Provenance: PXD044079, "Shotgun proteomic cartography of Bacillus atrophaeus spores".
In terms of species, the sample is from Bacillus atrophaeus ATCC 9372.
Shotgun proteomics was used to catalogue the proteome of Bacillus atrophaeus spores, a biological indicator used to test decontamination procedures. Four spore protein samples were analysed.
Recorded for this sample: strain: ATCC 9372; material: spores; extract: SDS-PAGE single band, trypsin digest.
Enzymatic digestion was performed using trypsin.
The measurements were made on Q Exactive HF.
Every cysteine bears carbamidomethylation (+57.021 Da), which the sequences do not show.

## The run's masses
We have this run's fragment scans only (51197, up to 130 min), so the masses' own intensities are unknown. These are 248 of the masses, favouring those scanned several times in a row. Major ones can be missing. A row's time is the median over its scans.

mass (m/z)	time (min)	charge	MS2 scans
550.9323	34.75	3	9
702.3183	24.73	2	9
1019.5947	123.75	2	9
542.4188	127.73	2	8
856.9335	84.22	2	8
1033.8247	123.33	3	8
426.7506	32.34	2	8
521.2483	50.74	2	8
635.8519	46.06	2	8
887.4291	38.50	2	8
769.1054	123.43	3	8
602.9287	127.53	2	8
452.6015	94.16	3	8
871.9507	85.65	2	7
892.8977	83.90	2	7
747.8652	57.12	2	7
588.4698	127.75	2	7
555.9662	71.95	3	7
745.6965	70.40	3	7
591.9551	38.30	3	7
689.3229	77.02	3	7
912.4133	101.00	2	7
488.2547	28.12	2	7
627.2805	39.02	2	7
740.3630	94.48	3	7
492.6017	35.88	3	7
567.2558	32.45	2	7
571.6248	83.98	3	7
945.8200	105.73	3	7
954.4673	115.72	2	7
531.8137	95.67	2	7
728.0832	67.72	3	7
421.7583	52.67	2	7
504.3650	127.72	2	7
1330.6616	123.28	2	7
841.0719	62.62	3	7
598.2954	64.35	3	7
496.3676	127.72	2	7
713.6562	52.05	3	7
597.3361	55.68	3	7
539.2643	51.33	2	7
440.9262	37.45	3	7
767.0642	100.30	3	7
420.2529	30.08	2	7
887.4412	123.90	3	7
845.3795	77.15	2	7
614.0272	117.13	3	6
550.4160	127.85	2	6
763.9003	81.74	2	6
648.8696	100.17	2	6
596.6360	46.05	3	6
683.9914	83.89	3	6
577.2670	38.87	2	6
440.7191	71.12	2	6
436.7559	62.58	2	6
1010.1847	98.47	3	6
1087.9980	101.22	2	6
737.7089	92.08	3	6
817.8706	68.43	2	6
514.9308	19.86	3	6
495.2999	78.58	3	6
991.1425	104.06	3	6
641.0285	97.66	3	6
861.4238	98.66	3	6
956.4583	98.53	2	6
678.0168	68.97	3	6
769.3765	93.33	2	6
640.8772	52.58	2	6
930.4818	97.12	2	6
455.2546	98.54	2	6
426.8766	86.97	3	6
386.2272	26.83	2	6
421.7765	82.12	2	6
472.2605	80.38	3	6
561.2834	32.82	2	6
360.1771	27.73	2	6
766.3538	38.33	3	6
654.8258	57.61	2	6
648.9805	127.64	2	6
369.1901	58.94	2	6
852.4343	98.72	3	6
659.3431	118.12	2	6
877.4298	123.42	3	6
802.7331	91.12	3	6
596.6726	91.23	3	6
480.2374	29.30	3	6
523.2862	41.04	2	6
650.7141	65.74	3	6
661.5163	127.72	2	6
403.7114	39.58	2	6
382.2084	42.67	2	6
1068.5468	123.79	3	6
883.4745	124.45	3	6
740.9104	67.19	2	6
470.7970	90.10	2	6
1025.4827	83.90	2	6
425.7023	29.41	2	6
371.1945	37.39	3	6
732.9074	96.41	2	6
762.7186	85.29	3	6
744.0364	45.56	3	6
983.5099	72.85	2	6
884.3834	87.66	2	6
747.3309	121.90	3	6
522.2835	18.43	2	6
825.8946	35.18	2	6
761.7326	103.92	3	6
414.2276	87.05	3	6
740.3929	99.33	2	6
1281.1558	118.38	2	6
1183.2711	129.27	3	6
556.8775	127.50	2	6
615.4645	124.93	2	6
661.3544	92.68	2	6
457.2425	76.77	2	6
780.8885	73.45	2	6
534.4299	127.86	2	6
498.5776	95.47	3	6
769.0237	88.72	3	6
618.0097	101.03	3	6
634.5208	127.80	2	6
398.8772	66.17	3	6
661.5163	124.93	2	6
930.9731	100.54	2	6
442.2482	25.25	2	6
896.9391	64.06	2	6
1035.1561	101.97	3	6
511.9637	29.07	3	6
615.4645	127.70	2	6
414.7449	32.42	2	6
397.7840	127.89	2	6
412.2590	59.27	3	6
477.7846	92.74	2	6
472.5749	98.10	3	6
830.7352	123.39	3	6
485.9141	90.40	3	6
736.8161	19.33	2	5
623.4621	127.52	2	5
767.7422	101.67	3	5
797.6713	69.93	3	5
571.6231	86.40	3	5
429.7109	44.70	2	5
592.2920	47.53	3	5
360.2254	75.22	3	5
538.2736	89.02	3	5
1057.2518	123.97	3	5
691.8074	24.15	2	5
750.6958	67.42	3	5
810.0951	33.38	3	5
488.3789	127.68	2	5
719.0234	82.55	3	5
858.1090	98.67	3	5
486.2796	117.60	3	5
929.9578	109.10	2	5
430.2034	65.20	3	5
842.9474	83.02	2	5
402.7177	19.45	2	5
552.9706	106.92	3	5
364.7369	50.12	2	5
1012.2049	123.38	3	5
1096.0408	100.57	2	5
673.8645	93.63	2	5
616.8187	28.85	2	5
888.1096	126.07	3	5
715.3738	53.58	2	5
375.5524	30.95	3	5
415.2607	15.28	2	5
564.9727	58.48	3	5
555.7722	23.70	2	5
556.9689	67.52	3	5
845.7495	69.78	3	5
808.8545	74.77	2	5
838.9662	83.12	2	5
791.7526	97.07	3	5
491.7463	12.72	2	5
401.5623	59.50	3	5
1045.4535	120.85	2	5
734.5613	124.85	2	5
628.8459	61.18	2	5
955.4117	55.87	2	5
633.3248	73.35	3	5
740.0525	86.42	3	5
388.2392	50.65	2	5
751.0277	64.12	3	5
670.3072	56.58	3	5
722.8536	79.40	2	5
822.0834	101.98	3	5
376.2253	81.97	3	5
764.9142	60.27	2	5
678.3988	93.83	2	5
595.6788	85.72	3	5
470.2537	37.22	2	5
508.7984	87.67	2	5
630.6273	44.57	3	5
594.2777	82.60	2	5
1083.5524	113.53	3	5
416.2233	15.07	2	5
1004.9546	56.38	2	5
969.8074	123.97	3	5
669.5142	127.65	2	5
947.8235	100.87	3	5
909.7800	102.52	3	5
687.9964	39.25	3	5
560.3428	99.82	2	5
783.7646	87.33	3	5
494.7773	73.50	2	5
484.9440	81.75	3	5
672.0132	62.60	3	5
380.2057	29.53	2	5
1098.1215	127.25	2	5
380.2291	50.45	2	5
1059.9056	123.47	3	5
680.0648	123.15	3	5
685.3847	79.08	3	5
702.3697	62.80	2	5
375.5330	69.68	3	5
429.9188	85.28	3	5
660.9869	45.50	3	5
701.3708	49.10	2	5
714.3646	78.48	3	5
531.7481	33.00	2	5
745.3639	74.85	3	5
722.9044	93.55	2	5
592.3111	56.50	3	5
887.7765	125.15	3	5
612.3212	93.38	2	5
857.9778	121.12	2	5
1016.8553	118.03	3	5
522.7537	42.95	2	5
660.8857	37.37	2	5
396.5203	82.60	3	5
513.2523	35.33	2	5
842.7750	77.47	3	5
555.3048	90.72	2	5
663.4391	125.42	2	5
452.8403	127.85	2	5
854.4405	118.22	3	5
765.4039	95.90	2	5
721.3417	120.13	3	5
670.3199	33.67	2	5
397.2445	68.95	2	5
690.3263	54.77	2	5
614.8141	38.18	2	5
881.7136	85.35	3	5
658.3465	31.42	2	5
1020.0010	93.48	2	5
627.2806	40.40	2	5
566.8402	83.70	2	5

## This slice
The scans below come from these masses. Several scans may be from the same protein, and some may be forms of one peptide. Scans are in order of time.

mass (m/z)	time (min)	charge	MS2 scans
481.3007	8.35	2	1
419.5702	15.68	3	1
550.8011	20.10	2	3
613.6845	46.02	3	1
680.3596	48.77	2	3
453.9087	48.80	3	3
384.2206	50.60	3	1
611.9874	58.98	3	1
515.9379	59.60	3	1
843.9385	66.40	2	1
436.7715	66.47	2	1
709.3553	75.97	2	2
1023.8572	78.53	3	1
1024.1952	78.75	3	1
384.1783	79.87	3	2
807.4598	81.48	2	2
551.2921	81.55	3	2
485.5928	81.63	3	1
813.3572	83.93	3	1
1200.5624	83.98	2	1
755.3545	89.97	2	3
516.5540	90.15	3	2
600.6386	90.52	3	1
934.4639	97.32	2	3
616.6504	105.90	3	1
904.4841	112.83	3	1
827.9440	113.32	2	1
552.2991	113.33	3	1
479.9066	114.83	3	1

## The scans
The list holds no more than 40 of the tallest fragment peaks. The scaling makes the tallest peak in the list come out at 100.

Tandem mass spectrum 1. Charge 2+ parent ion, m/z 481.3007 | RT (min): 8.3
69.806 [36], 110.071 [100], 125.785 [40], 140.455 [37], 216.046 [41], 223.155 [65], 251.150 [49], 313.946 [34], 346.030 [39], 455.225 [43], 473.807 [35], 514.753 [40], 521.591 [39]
Fragment ions: 251.150 (b2), 223.155 (a2), 110.071 (imm H)
First choice: HLVISHKK
P(correct): 60%
Other contenders: none

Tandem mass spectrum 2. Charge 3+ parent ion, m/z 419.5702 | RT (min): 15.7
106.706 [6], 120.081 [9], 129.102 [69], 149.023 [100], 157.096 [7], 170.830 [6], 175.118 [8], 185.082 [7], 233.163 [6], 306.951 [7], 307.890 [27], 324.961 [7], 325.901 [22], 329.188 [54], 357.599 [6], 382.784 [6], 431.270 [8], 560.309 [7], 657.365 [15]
Fragment ions: 175.118 (y1), 431.270 (y3), 560.309 (y4), 657.365 (y5), 329.188 (y5^2+)
First choice: LKGVSDPEQKR
P(correct): 90%
Other contenders: none

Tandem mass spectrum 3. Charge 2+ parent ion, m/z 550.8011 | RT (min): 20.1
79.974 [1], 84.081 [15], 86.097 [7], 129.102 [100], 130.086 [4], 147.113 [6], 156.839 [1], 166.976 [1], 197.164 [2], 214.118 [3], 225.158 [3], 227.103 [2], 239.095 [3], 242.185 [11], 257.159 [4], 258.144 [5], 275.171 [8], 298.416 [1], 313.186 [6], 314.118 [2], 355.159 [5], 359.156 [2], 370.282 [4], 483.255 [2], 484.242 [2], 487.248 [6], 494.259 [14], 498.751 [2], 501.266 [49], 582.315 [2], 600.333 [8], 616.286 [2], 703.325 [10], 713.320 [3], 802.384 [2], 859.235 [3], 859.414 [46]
Fragment ions: 147.113 (y1), 275.171 (y2), 501.266 (y4), 616.286 (y5), 703.325 (y6), 802.384 (y7), 859.414 (y8), 494.259 (y9^2+), 242.185 (b2), 600.333 (b6), 129.102 (y1-H2O), 130.086 (y1-NH3), 257.159 (y2-H2O), 258.144 (y2-NH3), 483.255 (y4-H2O), 484.242 (y4-NH3), 225.158 (b2-NH3), 227.103 (PE internal), 355.159 (PEQ internal), 359.156 (GVSD internal), 84.081 (imm K-NH3), 86.097 (imm L/I)
First choice: LKGVSDPEQK
P(correct): 99%
Other contenders: none

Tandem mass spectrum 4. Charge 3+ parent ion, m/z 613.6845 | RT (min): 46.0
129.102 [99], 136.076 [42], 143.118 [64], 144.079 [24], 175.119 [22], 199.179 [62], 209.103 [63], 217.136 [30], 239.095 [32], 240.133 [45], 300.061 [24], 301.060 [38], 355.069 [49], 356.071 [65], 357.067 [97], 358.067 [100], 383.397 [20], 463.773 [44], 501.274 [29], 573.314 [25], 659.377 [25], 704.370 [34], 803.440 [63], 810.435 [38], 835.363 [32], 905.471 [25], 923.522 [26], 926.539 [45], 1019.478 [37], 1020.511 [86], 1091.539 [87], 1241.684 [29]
Fragment ions: 704.370 (y5), 803.440 (y6), 1241.684 (y10), 810.435 (b7), 923.522 (b8), 129.102 (y1-H2O), 199.179 (a2), 136.076 (imm Y)
First choice: LIEKNPDIIVEYHKK
P(correct): 90%
Other contenders: none

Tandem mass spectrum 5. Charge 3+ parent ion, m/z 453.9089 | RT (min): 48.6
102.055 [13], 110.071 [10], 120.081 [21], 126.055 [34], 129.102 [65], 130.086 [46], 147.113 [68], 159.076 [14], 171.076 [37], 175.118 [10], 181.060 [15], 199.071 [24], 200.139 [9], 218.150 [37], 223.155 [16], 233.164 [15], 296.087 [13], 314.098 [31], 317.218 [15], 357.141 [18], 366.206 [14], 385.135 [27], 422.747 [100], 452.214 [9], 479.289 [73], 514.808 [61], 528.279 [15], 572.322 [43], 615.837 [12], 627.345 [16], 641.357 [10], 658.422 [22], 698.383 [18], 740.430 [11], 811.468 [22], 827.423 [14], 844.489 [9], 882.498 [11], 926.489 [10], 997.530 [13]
Fragment ions: 147.113 (y1), 218.150 (y2), 317.218 (y3), 366.206 (y6^2+), 844.489 (y7), 422.747 (y7^2+), 479.289 (y8^2+), 514.808 (y9^2+), 572.322 (y10^2+), 615.837 (y11^2+), 129.102 (y1-H2O), 130.086 (y1-NH3), 200.139 (y2-H2O), 199.071 (b2-H2O), 314.098 (b3-H2O), 385.135 (b4-H2O), 102.055 (a1), 528.279 (LREE internal)
First choice: ESDAILREEVAK
P(correct): 99%
Other contenders: none

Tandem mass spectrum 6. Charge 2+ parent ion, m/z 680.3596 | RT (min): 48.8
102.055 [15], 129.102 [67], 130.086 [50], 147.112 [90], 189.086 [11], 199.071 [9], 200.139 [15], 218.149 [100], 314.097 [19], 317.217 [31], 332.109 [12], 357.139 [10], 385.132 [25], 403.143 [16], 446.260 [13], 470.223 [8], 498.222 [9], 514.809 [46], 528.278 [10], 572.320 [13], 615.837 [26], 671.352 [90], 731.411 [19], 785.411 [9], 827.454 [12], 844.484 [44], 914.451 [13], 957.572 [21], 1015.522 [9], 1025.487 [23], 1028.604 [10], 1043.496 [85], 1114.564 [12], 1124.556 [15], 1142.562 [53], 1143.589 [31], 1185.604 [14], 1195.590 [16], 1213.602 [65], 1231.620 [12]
The same neutral mass as scan 5, in a different charge state and at about the same time. The peaks in common include that scan's y1, y2, y3, y7, y9^2+, y10^2+ and y11^2+.
Fragment ions: 147.112 (y1), 218.149 (y2), 317.217 (y3), 446.260 (y4), 731.411 (y6), 844.484 (y7), 957.572 (y8), 1028.604 (y9), 514.809 (y9^2+), 572.320 (y10^2+), 615.837 (y11^2+), 332.109 (b3), 403.143 (b4), 785.411 (b7), 914.451 (b8), 1043.496 (b9), 1142.562 (b10), 1213.602 (b11), 129.102 (y1-H2O), 130.086 (y1-NH3), 200.139 (y2-H2O), 827.454 (y7-NH3), 199.071 (b2-H2O), 314.097 (b3-H2O), 385.132 (b4-H2O), 498.222 (b5-H2O), 1025.487 (b9-H2O), 1124.556 (b10-H2O), 1195.590 (b11-H2O), 102.055 (a1), 189.086 (a2), 1114.564 (a10), 1185.604 (a11), 671.352 (precursor-H2O^2+), 528.278 (LREE internal)
First choice: ESDAILREEVAK
P(correct): 99%
Other contenders: none

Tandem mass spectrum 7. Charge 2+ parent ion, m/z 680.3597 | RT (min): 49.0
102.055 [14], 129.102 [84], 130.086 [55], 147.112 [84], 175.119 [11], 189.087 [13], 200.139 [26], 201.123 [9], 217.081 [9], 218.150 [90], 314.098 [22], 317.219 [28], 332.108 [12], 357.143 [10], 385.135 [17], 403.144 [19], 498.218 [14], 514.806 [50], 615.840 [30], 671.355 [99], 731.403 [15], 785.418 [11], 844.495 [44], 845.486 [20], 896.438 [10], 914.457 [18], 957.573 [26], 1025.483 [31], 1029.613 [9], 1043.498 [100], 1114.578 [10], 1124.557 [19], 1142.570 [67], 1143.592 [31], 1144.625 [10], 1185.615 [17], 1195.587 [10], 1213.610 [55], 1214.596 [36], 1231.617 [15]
The same neutral mass as scan 5, at another charge and at about the same time. Recurring here: scan 5's y1, y2, y3, y7, y9^2+ and y11^2+.
Fragment ions: 147.112 (y1), 218.150 (y2), 317.219 (y3), 731.403 (y6), 844.495 (y7), 957.573 (y8), 514.806 (y9^2+), 615.840 (y11^2+), 217.081 (b2), 332.108 (b3), 403.144 (b4), 785.418 (b7), 914.457 (b8), 1043.498 (b9), 1142.570 (b10), 1213.610 (b11), 129.102 (y1-H2O), 130.086 (y1-NH3), 200.139 (y2-H2O), 201.123 (y2-NH3), 314.098 (b3-H2O), 385.135 (b4-H2O), 498.218 (b5-H2O), 896.438 (b8-H2O), 1025.483 (b9-H2O), 1124.557 (b10-H2O), 1195.587 (b11-H2O), 102.055 (a1), 189.087 (a2), 1114.578 (a10), 1185.615 (a11), 671.355 (precursor-H2O^2+)
First choice: ESDAILREEVAK
P(correct): 99%
Other contenders: none

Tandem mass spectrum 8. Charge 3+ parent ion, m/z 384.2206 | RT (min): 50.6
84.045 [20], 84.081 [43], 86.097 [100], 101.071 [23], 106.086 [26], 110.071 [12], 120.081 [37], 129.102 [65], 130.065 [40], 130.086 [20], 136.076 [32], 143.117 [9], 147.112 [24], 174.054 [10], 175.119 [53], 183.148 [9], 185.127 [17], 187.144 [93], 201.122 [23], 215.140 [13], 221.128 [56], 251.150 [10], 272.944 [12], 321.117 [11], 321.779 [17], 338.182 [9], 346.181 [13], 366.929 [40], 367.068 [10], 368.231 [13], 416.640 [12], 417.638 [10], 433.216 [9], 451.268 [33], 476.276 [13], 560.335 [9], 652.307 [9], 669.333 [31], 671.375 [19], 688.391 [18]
Fragment ions: 147.112 (y1), 560.335 (y5), 688.391 (y6), 215.140 (b2), 129.102 (y1-H2O), 130.086 (y1-NH3), 671.375 (y6-NH3), 187.144 (a2), 84.045 (imm Q-NH3), 84.081 (imm K-NH3), 86.097 (imm L/I), 101.071 (imm Q), 120.081 (imm F)
First choice: TITFQIKGDK
P(correct): 90%
Other contenders: none

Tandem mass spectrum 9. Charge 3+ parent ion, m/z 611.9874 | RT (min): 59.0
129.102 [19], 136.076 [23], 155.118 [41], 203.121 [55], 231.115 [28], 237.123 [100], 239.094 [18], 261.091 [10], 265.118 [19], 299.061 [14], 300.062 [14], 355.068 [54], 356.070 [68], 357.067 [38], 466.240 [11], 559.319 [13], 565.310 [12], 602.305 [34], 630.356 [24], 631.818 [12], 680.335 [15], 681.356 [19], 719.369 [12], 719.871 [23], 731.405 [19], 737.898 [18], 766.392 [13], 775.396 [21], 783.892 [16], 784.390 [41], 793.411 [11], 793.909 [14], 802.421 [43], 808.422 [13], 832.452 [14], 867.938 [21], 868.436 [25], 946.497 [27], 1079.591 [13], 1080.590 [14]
Fragment ions: 775.396 (y6), 631.818 (y10^2+), 681.356 (y11^2+), 737.898 (y12^2+), 802.421 (y13^2+), 867.938 (y14^2+), 231.115 (b2), 129.102 (y1-H2O), 793.411 (y13-H2O^2+), 793.909 (y13-NH3^2+), 203.121 (a2), 868.436 (y14^2+ iso1)
First choice: VMELVEETKEHFSKK
P(correct): 90%
Other contenders: none

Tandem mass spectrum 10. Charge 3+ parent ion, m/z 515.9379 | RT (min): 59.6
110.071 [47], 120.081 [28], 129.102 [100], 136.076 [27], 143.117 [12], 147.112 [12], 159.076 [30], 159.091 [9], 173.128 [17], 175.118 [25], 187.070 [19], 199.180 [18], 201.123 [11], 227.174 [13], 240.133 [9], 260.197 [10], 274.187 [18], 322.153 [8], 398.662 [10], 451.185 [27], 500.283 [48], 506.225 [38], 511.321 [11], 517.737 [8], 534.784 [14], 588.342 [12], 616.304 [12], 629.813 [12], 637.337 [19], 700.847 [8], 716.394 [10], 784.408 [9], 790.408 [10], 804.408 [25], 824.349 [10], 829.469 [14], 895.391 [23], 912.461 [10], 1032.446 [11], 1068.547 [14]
Fragment ions: 175.118 (y1), 274.187 (y2), 500.283 (y4), 637.337 (y5), 784.408 (y6), 912.461 (y7), 1068.547 (y9), 534.784 (y9^2+), 616.304 (y10^2+), 700.847 (y11-NH3^2+), 110.071 (imm H), 120.081 (imm F), 136.076 (imm Y), 159.091 (imm W)
First choice: KWYGVQFHPEVR
P(correct): 99%
Other contenders: none

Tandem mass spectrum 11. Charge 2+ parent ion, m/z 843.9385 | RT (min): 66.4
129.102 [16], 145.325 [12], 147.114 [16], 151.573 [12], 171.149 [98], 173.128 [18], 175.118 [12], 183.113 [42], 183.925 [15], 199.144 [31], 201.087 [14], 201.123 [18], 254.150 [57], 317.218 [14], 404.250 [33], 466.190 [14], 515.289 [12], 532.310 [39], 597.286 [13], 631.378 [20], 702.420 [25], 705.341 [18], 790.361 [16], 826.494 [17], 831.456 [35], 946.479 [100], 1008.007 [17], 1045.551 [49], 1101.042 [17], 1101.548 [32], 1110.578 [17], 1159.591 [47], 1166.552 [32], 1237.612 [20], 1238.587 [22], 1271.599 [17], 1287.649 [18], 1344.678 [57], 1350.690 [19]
Fragment ions: 147.114 (y1), 317.218 (y3), 404.250 (y4), 532.310 (y5), 631.378 (y6), 702.420 (y7), 831.456 (y8), 946.479 (y9), 1045.551 (y10), 1159.591 (y11), 1287.649 (y12), 1344.678 (y13), 201.123 (b2), 129.102 (y1-H2O), 515.289 (y5-NH3), 183.113 (b2-H2O), 254.150 (b3-H2O), 173.128 (a2), 201.087 (EA internal)
First choice: VTAAGQNVDEAVQSGLK
P(correct): 99%
Other contenders: none

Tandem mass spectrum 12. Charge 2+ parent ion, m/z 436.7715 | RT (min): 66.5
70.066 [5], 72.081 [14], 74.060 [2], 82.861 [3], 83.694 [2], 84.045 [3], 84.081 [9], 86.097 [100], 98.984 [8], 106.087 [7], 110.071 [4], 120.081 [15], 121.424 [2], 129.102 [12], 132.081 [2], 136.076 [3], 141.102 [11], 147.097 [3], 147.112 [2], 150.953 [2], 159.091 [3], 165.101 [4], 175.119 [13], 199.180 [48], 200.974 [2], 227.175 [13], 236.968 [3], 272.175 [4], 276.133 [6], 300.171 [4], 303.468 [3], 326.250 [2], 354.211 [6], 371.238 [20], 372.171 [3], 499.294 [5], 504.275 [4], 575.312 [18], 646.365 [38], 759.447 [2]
Fragment ions: 175.119 (y1), 371.238 (y3), 499.294 (y4), 646.365 (y5), 759.447 (y6), 227.175 (b2), 354.211 (y3-NH3), 199.180 (a2), 276.133 (FQ internal), 70.066 (imm P), 72.081 (imm V), 84.045 (imm Q-NH3), 86.097 (imm L/I), 120.081 (imm F)
First choice: IIFQPVR
P(correct): 99%
Other contenders: none

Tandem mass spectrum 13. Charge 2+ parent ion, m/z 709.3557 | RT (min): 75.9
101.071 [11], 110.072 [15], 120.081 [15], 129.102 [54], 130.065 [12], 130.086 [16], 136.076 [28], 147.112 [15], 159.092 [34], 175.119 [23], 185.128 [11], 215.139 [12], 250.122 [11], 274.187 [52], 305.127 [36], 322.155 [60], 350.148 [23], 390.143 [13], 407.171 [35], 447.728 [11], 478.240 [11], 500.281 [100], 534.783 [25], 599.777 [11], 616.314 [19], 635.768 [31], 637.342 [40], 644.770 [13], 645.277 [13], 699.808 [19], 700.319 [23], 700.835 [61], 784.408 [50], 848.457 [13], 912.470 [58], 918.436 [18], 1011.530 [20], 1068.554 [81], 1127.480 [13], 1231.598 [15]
Compared with scan 10, this peptide measures about 128.10 Da lighter. Recurring here: scan 10's y2, y4, y5, y6, y7, y9, y9^2+ and y10^2+.
Fragment ions: 175.119 (y1), 274.187 (y2), 500.281 (y4), 637.342 (y5), 784.408 (y6), 912.470 (y7), 1011.530 (y8), 1068.554 (y9), 534.783 (y9^2+), 616.314 (y10^2+), 350.148 (b2), 407.171 (b3), 447.728 (y7-H2O^2+), 1127.480 (b9-NH3), 322.155 (a2), 700.835 (precursor-NH3^2+), 101.071 (imm Q), 110.072 (imm H), 120.081 (imm F), 136.076 (imm Y), 159.092 (imm W)
First choice: WYGVQFHPEVR
P(correct): 99%
Other contenders: none

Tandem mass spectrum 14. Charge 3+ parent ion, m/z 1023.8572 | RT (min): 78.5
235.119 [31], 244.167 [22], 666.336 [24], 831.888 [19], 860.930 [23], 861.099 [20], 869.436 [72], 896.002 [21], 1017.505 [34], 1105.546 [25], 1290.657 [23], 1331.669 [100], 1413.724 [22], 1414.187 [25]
Fragment ions: 244.167 (y2), 869.436 (y15^2+), 1331.669 (b11), 666.336 (b11^2+), 1105.546 (b19^2+), 1290.657 (b22^2+), 860.930 (y15-NH3^2+), 1017.505 (precursor-H2O^3+), 235.119 (HP internal)
First choice: IREFGVYSELHPHTLTAEEIKEMNPK as its M+1 isotope
P(correct): 60%
Other contenders: none

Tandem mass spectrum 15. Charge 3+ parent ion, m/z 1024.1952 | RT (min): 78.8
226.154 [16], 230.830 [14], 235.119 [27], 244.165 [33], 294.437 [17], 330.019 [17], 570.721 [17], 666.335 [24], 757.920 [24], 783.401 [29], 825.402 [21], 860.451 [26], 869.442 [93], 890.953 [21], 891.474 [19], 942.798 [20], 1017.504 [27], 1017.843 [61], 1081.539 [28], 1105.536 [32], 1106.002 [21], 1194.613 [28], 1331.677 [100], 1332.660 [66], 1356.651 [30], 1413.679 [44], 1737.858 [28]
Fragment ions: 244.165 (y2), 1737.858 (y15), 869.442 (y15^2+), 1081.539 (b9), 1194.613 (b10), 1331.677 (b11), 666.335 (b11^2+), 783.401 (b13^2+), 1105.536 (b19^2+), 226.154 (y2-H2O), 860.451 (y15-H2O^2+), 825.402 (b14-NH3^2+), 1017.504 (precursor-H2O^3+), 1017.843 (precursor-NH3^3+), 235.119 (HP internal)
First choice: IREFGVYSELHPHTLTAEEIKEMNPK as its M+2 isotope
P(correct): 60%
Other contenders: none

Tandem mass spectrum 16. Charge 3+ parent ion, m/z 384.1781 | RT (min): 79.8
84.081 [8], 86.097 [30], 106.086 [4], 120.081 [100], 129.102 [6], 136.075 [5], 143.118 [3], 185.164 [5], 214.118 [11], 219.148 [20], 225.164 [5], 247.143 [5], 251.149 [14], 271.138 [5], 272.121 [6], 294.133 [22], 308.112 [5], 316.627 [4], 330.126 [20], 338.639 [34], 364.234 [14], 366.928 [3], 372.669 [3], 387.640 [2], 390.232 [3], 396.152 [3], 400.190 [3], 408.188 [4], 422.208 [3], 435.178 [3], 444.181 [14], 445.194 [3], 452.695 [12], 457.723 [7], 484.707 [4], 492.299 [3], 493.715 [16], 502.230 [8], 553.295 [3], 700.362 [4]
Fragment ions: 129.102 (y1-H2O), 84.081 (imm K-NH3)
First choice: SSSEPTAETNK
P(correct): 60%
Other contenders: none

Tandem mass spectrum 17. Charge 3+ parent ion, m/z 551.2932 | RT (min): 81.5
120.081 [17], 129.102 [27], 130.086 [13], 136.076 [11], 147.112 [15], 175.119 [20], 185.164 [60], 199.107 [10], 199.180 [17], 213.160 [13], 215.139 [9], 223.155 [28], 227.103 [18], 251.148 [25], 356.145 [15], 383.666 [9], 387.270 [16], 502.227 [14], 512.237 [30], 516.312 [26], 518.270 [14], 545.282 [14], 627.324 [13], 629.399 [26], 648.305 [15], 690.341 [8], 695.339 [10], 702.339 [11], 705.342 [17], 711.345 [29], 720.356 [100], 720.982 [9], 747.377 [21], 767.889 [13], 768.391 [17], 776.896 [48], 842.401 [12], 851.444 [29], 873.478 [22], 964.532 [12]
Fragment ions: 175.119 (y1), 387.270 (y3), 516.312 (y4), 629.399 (y5), 627.324 (y10^2+), 720.356 (y12^2+), 776.896 (y13^2+), 213.160 (b2), 512.237 (b9^2+), 518.270 (y8-H2O^2+), 711.345 (y12-H2O^2+), 767.889 (y13-H2O^2+), 768.391 (y13-NH3^2+), 185.164 (a2), 545.282 (precursor-H2O^3+)
First choice: VLGEISEEKLEIVR, carrying a potassium ion in place of a proton (+37.956 Da) at an undetermined site
P(correct): 90%
Other contenders: none

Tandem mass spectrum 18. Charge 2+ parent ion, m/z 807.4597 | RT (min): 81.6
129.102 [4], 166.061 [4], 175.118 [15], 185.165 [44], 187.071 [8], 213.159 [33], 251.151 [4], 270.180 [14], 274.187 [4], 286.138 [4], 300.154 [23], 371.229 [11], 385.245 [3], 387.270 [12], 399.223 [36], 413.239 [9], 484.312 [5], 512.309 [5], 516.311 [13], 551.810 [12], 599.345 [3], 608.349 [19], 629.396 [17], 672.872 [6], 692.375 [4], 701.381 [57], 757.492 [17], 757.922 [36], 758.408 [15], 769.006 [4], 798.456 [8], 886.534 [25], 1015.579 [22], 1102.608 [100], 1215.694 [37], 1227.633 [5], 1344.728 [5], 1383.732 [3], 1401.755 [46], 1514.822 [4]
Relative to scan 17, the neutral mass is about 37.95 Da lighter. Shared peaks include that scan's b2, y1, y3, y4 and y5. Shifted by that mass, divided by the ion's charge: scan 17's y10^2+ to 608.349, y12^2+ to 701.381, y13^2+ to 757.922.
Fragment ions: 175.118 (y1), 274.187 (y2), 387.270 (y3), 516.311 (y4), 629.396 (y5), 757.492 (y6), 886.534 (y7), 1015.579 (y8), 1102.608 (y9), 551.810 (y9^2+), 1215.694 (y10), 608.349 (y10^2+), 1344.728 (y11), 672.872 (y11^2+), 1401.755 (y12), 701.381 (y12^2+), 757.922 (y13^2+), 213.159 (b2), 270.180 (b3), 399.223 (b4), 512.309 (b5), 599.345 (b6), 1227.633 (b11), 1383.732 (y12-H2O), 692.375 (y12-H2O^2+), 185.165 (a2), 371.229 (a4), 484.312 (a5), 798.456 (precursor-H2O^2+), 187.071 (GE internal), 300.154 (LGE internal), 413.239 (LGEI internal)
First choice: VLGEISEEKLEIVR
P(correct): 99%
Other contenders: none

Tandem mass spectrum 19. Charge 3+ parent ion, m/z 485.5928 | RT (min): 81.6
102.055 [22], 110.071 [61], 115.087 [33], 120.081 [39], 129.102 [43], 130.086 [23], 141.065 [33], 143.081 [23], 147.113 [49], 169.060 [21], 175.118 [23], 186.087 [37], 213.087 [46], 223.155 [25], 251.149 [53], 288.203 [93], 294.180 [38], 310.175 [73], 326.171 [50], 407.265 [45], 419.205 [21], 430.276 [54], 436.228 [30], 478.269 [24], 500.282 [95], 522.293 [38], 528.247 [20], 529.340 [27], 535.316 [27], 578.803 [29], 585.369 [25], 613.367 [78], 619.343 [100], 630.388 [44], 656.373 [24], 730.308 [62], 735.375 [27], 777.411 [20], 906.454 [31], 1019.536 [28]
Fragment ions: 147.113 (y1), 294.180 (y2), 407.265 (y3), 522.293 (y4), 619.343 (y5), 310.175 (y5^2+), 777.411 (y7), 906.454 (y8), 1019.536 (y9), 578.803 (y10^2+), 186.087 (b2), 436.228 (b4), 735.375 (b7), 129.102 (y1-H2O), 130.086 (y1-NH3), 169.060 (b2-NH3), 419.205 (b4-NH3), 213.087 (PD internal), 223.155 (IH-CO internal), 251.149 (IH internal), 326.171 (PDL internal), 102.055 (imm E), 110.071 (imm H), 120.081 (imm F)
First choice: ANIHIEGTPDLFK
P(correct): 99%
Other contenders: none

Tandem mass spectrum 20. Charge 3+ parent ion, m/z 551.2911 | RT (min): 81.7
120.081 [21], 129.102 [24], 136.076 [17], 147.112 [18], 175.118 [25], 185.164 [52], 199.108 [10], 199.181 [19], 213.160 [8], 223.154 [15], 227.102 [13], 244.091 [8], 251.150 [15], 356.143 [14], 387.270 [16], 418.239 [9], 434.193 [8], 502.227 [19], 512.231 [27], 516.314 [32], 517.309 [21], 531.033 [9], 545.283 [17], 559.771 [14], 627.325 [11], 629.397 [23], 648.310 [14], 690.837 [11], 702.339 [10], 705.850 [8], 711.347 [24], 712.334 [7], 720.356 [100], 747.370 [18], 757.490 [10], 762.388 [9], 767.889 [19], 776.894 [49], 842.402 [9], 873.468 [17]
Against scan 18, the neutral mass is about 37.95 Da heavier. Shared peaks include scan 18's b2, y1, y3, y4, y5 and y6. Shifted by that mass, divided by the ion's charge: scan 18's y10^2+ to 627.325, y12^2+ to 720.356, y13^2+ to 776.894.
Fragment ions: 175.118 (y1), 387.270 (y3), 516.314 (y4), 629.397 (y5), 757.490 (y6), 627.325 (y10^2+), 720.356 (y12^2+), 776.894 (y13^2+), 213.160 (b2), 512.231 (b9^2+), 711.347 (y12-H2O^2+), 767.889 (y13-H2O^2+), 559.771 (b10-H2O^2+), 185.164 (a2), 545.283 (precursor-H2O^3+)
First choice: VLGEISEEKLEIVR, carrying a calcium ion in place of two protons (+37.947 Da) at an undetermined site
P(correct): 90%
Other contenders: none

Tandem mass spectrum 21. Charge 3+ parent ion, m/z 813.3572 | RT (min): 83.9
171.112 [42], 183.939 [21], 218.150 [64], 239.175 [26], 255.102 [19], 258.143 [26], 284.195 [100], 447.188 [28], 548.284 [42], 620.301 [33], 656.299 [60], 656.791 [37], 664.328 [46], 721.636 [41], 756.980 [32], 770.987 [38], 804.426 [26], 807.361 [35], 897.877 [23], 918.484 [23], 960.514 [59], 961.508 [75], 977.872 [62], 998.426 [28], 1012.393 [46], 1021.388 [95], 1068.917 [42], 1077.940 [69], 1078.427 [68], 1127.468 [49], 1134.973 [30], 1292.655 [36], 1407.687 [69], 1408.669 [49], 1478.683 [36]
Fragment ions: 998.426 (y8), 1127.468 (y9), 977.872 (y17^2+), 1021.388 (y18^2+), 1077.940 (y19^2+), 171.112 (b2), 284.195 (b3), 258.143 (y2-H2O), 1012.393 (y18-H2O^2+), 1068.917 (y19-H2O^2+)
First choice: GIILSGGPNSVYDEGSFRCDEK plus a calcium ion in place of two protons (+37.947 Da), site not determined
P(correct): 40%
Other contenders: none

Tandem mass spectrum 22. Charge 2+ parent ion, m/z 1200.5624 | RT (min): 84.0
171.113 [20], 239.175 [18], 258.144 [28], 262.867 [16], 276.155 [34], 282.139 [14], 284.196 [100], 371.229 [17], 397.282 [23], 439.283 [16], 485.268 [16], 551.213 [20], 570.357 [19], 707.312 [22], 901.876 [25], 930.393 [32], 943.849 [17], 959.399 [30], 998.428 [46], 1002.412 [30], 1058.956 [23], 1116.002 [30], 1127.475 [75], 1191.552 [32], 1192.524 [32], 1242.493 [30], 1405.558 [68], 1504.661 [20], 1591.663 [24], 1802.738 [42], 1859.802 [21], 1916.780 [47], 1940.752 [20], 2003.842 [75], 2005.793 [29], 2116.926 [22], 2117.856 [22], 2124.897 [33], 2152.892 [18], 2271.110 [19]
Fragment ions: 276.155 (y2), 551.213 (y4), 707.312 (y5), 998.428 (y8), 1127.475 (y9), 1242.493 (y10), 1405.558 (y11), 1504.661 (y12), 1591.663 (y13), 1802.738 (y15), 901.876 (y15^2+), 1859.802 (y16), 930.393 (y16^2+), 1916.780 (y17), 2003.842 (y18), 1002.412 (y18^2+), 2116.926 (y19), 1058.956 (y19^2+), 171.113 (b2), 284.196 (b3), 397.282 (b4), 258.144 (y2-H2O), 1191.552 (precursor-H2O^2+), 371.229 (ILSG internal)
First choice: GIILSGGPNSVYDEGSFRCDEK
P(correct): 99%
Other contenders: none

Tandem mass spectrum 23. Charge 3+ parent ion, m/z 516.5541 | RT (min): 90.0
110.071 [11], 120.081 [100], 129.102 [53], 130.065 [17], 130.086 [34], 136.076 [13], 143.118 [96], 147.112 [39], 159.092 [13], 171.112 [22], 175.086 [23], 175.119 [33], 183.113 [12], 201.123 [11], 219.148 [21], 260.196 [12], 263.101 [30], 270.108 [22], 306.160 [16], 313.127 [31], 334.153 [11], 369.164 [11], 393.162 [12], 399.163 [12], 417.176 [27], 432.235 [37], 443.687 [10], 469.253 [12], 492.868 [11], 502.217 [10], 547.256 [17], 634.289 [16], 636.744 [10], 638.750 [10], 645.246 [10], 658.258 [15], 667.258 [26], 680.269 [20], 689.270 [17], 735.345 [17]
Fragment ions: 175.119 (y1), 432.235 (y3), 547.256 (y4), 634.289 (y5), 735.345 (y6), 638.750 (y11^2+), 689.270 (y12^2+), 171.112 (b2), 680.269 (y12-H2O^2+), 143.118 (a2), 159.092 (imm W)
First choice: AVTSIDGMTSDWAR + a calcium ion in place of two protons (+37.947 Da) (site open)
P(correct): 90%
Other contenders: none

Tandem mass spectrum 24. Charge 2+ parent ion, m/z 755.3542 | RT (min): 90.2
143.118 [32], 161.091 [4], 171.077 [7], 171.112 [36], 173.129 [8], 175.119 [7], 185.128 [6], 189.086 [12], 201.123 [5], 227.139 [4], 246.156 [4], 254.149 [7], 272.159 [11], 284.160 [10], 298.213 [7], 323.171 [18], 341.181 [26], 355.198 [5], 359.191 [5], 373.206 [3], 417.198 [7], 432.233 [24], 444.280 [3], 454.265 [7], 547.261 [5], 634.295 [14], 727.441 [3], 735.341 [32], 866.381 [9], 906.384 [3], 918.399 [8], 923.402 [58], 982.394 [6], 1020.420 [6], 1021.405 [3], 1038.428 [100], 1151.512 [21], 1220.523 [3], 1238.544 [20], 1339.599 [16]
Compared with scan 23, the neutral mass is about 37.95 Da lighter. The peaks in common include that scan's b2, y1, y3, y4, y5 and y6.
Fragment ions: 175.119 (y1), 246.156 (y2), 432.233 (y3), 547.261 (y4), 634.295 (y5), 735.341 (y6), 866.381 (y7), 923.402 (y8), 1038.428 (y9), 1151.512 (y10), 1238.544 (y11), 1339.599 (y12), 171.112 (b2), 272.159 (b3), 359.191 (b4), 906.384 (y8-NH3), 1020.420 (y9-H2O), 1021.405 (y9-NH3), 1220.523 (y11-H2O), 254.149 (b3-H2O), 341.181 (b4-H2O), 454.265 (b5-H2O), 143.118 (a2), 161.091 (TS-CO internal), 171.077 (TS-H2O internal), 173.129 (VT-CO internal), 189.086 (TS internal), 201.123 (VT internal), 417.198 (TSID internal)
First choice: AVTSIDGMTSDWAR
P(correct): 99%
Other contenders: none

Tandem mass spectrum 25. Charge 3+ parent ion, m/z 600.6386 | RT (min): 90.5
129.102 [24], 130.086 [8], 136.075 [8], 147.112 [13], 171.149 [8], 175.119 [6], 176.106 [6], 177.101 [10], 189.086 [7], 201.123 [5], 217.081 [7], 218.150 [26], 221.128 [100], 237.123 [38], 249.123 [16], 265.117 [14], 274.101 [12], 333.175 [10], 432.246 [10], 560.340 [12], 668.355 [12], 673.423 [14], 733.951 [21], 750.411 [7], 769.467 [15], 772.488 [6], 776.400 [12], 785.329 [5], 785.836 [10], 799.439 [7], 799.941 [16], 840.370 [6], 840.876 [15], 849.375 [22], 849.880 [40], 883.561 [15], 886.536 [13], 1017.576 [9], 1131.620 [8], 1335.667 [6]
Fragment ions: 147.112 (y1), 218.150 (y2), 333.175 (y3), 432.246 (y4), 560.340 (y5), 673.423 (y6), 772.488 (y7), 886.536 (y8), 1017.576 (y9), 1131.620 (y10), 668.355 (y12^2+), 776.400 (y14^2+), 249.123 (b2), 129.102 (y1-H2O), 130.086 (y1-NH3), 201.123 (y2-NH3), 221.128 (a2), 189.086 (SE-CO internal), 217.081 (SE internal), 274.101 (SEG internal)
First choice: TFSEGFNMNVIKVDAK
P(correct): 99%
Other contenders: none

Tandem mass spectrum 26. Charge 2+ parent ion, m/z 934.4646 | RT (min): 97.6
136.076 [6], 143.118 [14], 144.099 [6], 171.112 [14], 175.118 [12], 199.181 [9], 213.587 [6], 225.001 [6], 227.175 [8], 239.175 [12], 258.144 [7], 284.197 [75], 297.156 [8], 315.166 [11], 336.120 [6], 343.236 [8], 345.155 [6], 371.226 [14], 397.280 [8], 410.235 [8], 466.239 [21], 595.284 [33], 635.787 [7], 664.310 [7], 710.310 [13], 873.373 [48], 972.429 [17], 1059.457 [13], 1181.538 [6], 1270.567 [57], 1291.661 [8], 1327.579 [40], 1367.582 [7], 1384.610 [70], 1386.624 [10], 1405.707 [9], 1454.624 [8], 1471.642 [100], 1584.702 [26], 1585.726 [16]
Relative to scan 22, this peptide measures about 532.20 Da lighter. Shared peaks include that scan's b2, b3 and b4. Moved by the same mass: scan 22's y5 to 175.118 (y1 here), y8 to 466.239 (y4 here), y9 to 595.284 (y5 here), y10 to 710.310 (y6 here), y11 to 873.373 (y7 here).
Fragment ions: 175.118 (y1), 466.239 (y4), 595.284 (y5), 710.310 (y6), 873.373 (y7), 972.429 (y8), 1270.567 (y11), 635.787 (y11^2+), 1327.579 (y12), 1384.610 (y13), 1471.642 (y14), 171.112 (b2), 284.197 (b3), 397.280 (b4), 1367.582 (y13-NH3), 1454.624 (y14-NH3), 143.118 (a2), 199.181 (II-CO internal), 227.175 (II internal), 258.144 (LSG internal), 315.166 (LSGG internal), 371.226 (ILSG internal), 136.076 (imm Y)
First choice: GIILSGGPNSVYDEGSFR
P(correct): 99%
Other contenders: none

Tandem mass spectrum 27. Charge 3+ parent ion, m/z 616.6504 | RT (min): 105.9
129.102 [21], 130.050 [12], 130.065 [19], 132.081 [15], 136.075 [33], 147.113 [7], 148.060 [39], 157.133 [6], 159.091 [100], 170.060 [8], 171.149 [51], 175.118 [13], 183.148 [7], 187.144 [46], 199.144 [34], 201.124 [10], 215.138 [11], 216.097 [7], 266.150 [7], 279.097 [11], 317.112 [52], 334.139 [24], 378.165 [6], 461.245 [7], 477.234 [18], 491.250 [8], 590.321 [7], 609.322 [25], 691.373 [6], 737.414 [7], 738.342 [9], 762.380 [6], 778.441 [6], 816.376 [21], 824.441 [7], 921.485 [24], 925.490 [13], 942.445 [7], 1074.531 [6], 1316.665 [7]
Fragment ions: 148.060 (y1), 334.139 (y2), 942.445 (y8), 199.144 (b2), 477.234 (b4), 590.321 (b5), 691.373 (b6), 130.050 (y1-H2O), 171.149 (a2), 187.144 (IT-CO internal), 215.138 (IT internal), 266.150 (PPA internal), 279.097 (YD internal), 378.165 (VYD internal), 491.250 (VYDI internal), 609.322 (PPATIE internal), 136.075 (imm Y), 159.091 (imm W)
First choice: VVYDITSKPPATIEWE
P(correct): 90%
Other contenders: none

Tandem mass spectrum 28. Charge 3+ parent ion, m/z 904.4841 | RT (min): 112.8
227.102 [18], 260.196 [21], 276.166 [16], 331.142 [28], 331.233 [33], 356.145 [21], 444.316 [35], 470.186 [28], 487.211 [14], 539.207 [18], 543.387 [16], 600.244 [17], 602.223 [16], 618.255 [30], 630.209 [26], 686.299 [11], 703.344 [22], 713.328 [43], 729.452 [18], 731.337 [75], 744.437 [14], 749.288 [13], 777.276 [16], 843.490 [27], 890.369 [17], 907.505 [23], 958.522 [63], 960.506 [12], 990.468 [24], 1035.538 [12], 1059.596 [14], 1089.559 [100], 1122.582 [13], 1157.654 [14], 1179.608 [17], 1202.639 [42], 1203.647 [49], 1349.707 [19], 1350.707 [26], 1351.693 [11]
Fragment ions: 276.166 (y2), 744.437 (y6), 907.505 (y7), 1035.538 (y8), 1122.582 (y9), 1179.608 (y10), 1157.654 (b10)
First choice: TKLVNEM(ox)ILVLDFGSQYNQLITR
P(correct): 90%
Other contenders: none
Likely interfering peptide: LATDCGIPEENCFIMDNGEVLALK (3+), giving 260.196 (y2), 331.233 (y3), 444.316 (y4), 543.387 (y5), 618.255 (b6), 729.452 (y7), 731.337 (b7), 843.490 (y8), 958.522 (y9), 1089.559 (y10), 1202.639 (y11), 1349.707 (y12)

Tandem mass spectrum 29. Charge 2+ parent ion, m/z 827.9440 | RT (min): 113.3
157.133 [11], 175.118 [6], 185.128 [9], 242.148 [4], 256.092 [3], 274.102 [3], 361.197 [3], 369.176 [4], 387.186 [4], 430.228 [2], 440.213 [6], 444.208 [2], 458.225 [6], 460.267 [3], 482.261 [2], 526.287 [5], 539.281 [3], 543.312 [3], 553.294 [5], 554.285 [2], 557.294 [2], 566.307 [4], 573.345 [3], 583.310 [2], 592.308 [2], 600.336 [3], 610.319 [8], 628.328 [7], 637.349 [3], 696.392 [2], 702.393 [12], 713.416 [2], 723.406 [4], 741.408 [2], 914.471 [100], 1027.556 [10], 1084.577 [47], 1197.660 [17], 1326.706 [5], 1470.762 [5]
Fragment ions: 175.118 (y1), 361.197 (y2), 460.267 (y3), 573.345 (y4), 702.393 (y5), 914.471 (y7), 1027.556 (y8), 1084.577 (y9), 1197.660 (y10), 1326.706 (y11), 1470.762 (y13), 185.128 (b2), 242.148 (b3), 458.225 (b5), 628.328 (b7), 741.408 (b8), 440.213 (b5-H2O), 553.294 (b6-H2O), 610.319 (b7-H2O), 723.406 (b8-H2O), 157.133 (a2), 430.228 (a5), 600.336 (a7), 713.416 (a8), 256.092 (GSE-H2O internal), 274.102 (GSE internal), 387.186 (LGSE internal), 554.285 (PDEIV internal)
First choice: ALGSELGIPDEIVWR
P(correct): 99%
Other contenders: none

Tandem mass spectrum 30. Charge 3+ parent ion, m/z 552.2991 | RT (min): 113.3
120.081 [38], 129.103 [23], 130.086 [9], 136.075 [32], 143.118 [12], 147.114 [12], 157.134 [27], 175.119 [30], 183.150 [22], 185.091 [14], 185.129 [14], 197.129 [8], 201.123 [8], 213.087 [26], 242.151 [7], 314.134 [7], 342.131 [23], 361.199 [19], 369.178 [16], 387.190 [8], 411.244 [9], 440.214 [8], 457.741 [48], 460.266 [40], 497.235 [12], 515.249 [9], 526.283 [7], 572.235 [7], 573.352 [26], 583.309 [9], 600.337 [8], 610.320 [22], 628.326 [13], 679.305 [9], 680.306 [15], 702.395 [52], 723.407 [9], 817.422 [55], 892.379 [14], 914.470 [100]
The same neutral mass as scan 29, at another charge and at about the same time. The peaks in common include that scan's b3, b7, y1, y2, y3, y4, y5 and y7.
Fragment ions: 175.119 (y1), 361.199 (y2), 460.266 (y3), 573.352 (y4), 702.395 (y5), 817.422 (y6), 914.470 (y7), 457.741 (y7^2+), 185.129 (b2), 242.151 (b3), 628.326 (b7), 440.214 (b5-H2O), 610.320 (b7-H2O), 723.407 (b8-H2O), 157.134 (a2), 600.337 (a7), 185.091 (PD-CO internal), 213.087 (PD internal), 342.131 (PDE internal), 387.190 (LGSE internal)
First choice: ALGSELGIPDEIVWR
P(correct): 98%
Other contenders: none

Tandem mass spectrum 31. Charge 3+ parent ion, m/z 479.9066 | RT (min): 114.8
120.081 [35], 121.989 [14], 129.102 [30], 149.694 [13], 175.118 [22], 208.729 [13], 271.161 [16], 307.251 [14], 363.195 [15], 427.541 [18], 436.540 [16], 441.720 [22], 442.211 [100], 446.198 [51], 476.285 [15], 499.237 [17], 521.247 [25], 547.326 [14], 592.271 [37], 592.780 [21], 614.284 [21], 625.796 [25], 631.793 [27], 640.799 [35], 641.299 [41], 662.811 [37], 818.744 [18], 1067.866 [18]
Fragment ions: 175.118 (y1), 363.195 (y3), 476.285 (y4), 547.326 (y5), 521.247 (y9^2+), 614.284 (y10^2+), 662.811 (y11^2+), 442.211 (y11^3+)
First choice: IPWDVLEAISTR plus a calcium ion in place of two protons (+37.947 Da), site not determined
P(correct): 90%
Other contenders: none

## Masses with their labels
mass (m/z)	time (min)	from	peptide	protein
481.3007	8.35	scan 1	HLVISHKK (uncertain)	khpB, if the peptide is right
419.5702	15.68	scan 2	LKGVSDPEQKR	guaA
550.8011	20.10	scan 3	LKGVSDPEQK	guaA
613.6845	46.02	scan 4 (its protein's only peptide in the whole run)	LIEKNPDIIVEYHKK	Integral inner membrane protein (A0ABM5M392) (rests on one peptide)
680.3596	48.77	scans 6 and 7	ESDAILREEVAK	guaA
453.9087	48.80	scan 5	ESDAILREEVAK	guaA
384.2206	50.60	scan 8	TITFQIKGDK	khpB
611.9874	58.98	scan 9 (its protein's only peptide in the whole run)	VMELVEETKEHFSKK	YfkI (A0ABM5LU91) (rests on one peptide)
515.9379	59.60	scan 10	KWYGVQFHPEVR	guaA
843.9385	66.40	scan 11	VTAAGQNVDEAVQSGLK	khpB
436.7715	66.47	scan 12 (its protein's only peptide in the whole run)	IIFQPVR	Uncharacterized protein (A0ABM5LXS4) (rests on one peptide)
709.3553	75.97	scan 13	WYGVQFHPEVR	guaA
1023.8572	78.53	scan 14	IREFGVYSELHPHTLTAEEIKEMNPK as its M+1 isotope (uncertain)	guaA, if the peptide is right
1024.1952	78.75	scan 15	IREFGVYSELHPHTLTAEEIKEMNPK as its M+2 isotope (uncertain)	guaA, if the peptide is right
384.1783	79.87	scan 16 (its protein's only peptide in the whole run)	SSSEPTAETNK (uncertain)	LMBR1 domain-containing protein (A0ABM5M000), if the peptide is right (rests on one peptide)
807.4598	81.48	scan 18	VLGEISEEKLEIVR	guaA
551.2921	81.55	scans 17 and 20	VLGEISEEKLEIVR and a calcium ion in place of two protons (+37.947 Da), position not fixed by the fragments	guaA
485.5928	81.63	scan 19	ANIHIEGTPDLFK	guaA
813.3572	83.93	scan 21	GIILSGGPNSVYDEGSFRCDEK plus a calcium ion in place of two protons (+37.947 Da), site not determined (only a guess)	guaA, if the peptide is right
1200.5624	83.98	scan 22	GIILSGGPNSVYDEGSFRCDEK	guaA
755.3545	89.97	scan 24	AVTSIDGMTSDWAR	guaA
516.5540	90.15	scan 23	AVTSIDGMTSDWAR + a calcium ion in place of two protons (+37.947 Da) (site open)	guaA
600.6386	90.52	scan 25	TFSEGFNMNVIKVDAK	guaA
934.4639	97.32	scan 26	GIILSGGPNSVYDEGSFR	guaA
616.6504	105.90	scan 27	VVYDITSKPPATIEWE	guaA
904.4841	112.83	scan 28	TKLVNEM(ox)ILVLDFGSQYNQLITR	guaA
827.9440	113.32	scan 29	ALGSELGIPDEIVWR	guaA
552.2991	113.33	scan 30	ALGSELGIPDEIVWR	guaA
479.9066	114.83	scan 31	IPWDVLEAISTR, carrying a calcium ion in place of two protons (+37.947 Da) at an undetermined site	guaA

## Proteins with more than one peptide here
- Scans 2, 3, 5, 6, 7, 10, 13, 17, 18, 19, 20, 22, 23, 24, 25, 26, 27, 28, 29, 30 and 31: 15 peptides of GMP synthase [glutamine-hydrolyzing] (guaA, A0ABN3Z535). These scans cover residues 2-24, 52-73, 110-122, 165-176, 267-282, 289-299, 374-388, 400-425, 462-487 and 498-513 of its 513 residues. Scans 14, 15 and 21 may belong here too.
- Scans 8 and 11: 2 peptides of RNA-binding protein KhpB (khpB, A0ABM5M374). These scans cover residues 4-20 and 89-98 of its 207 residues. Scan 1 may belong here too.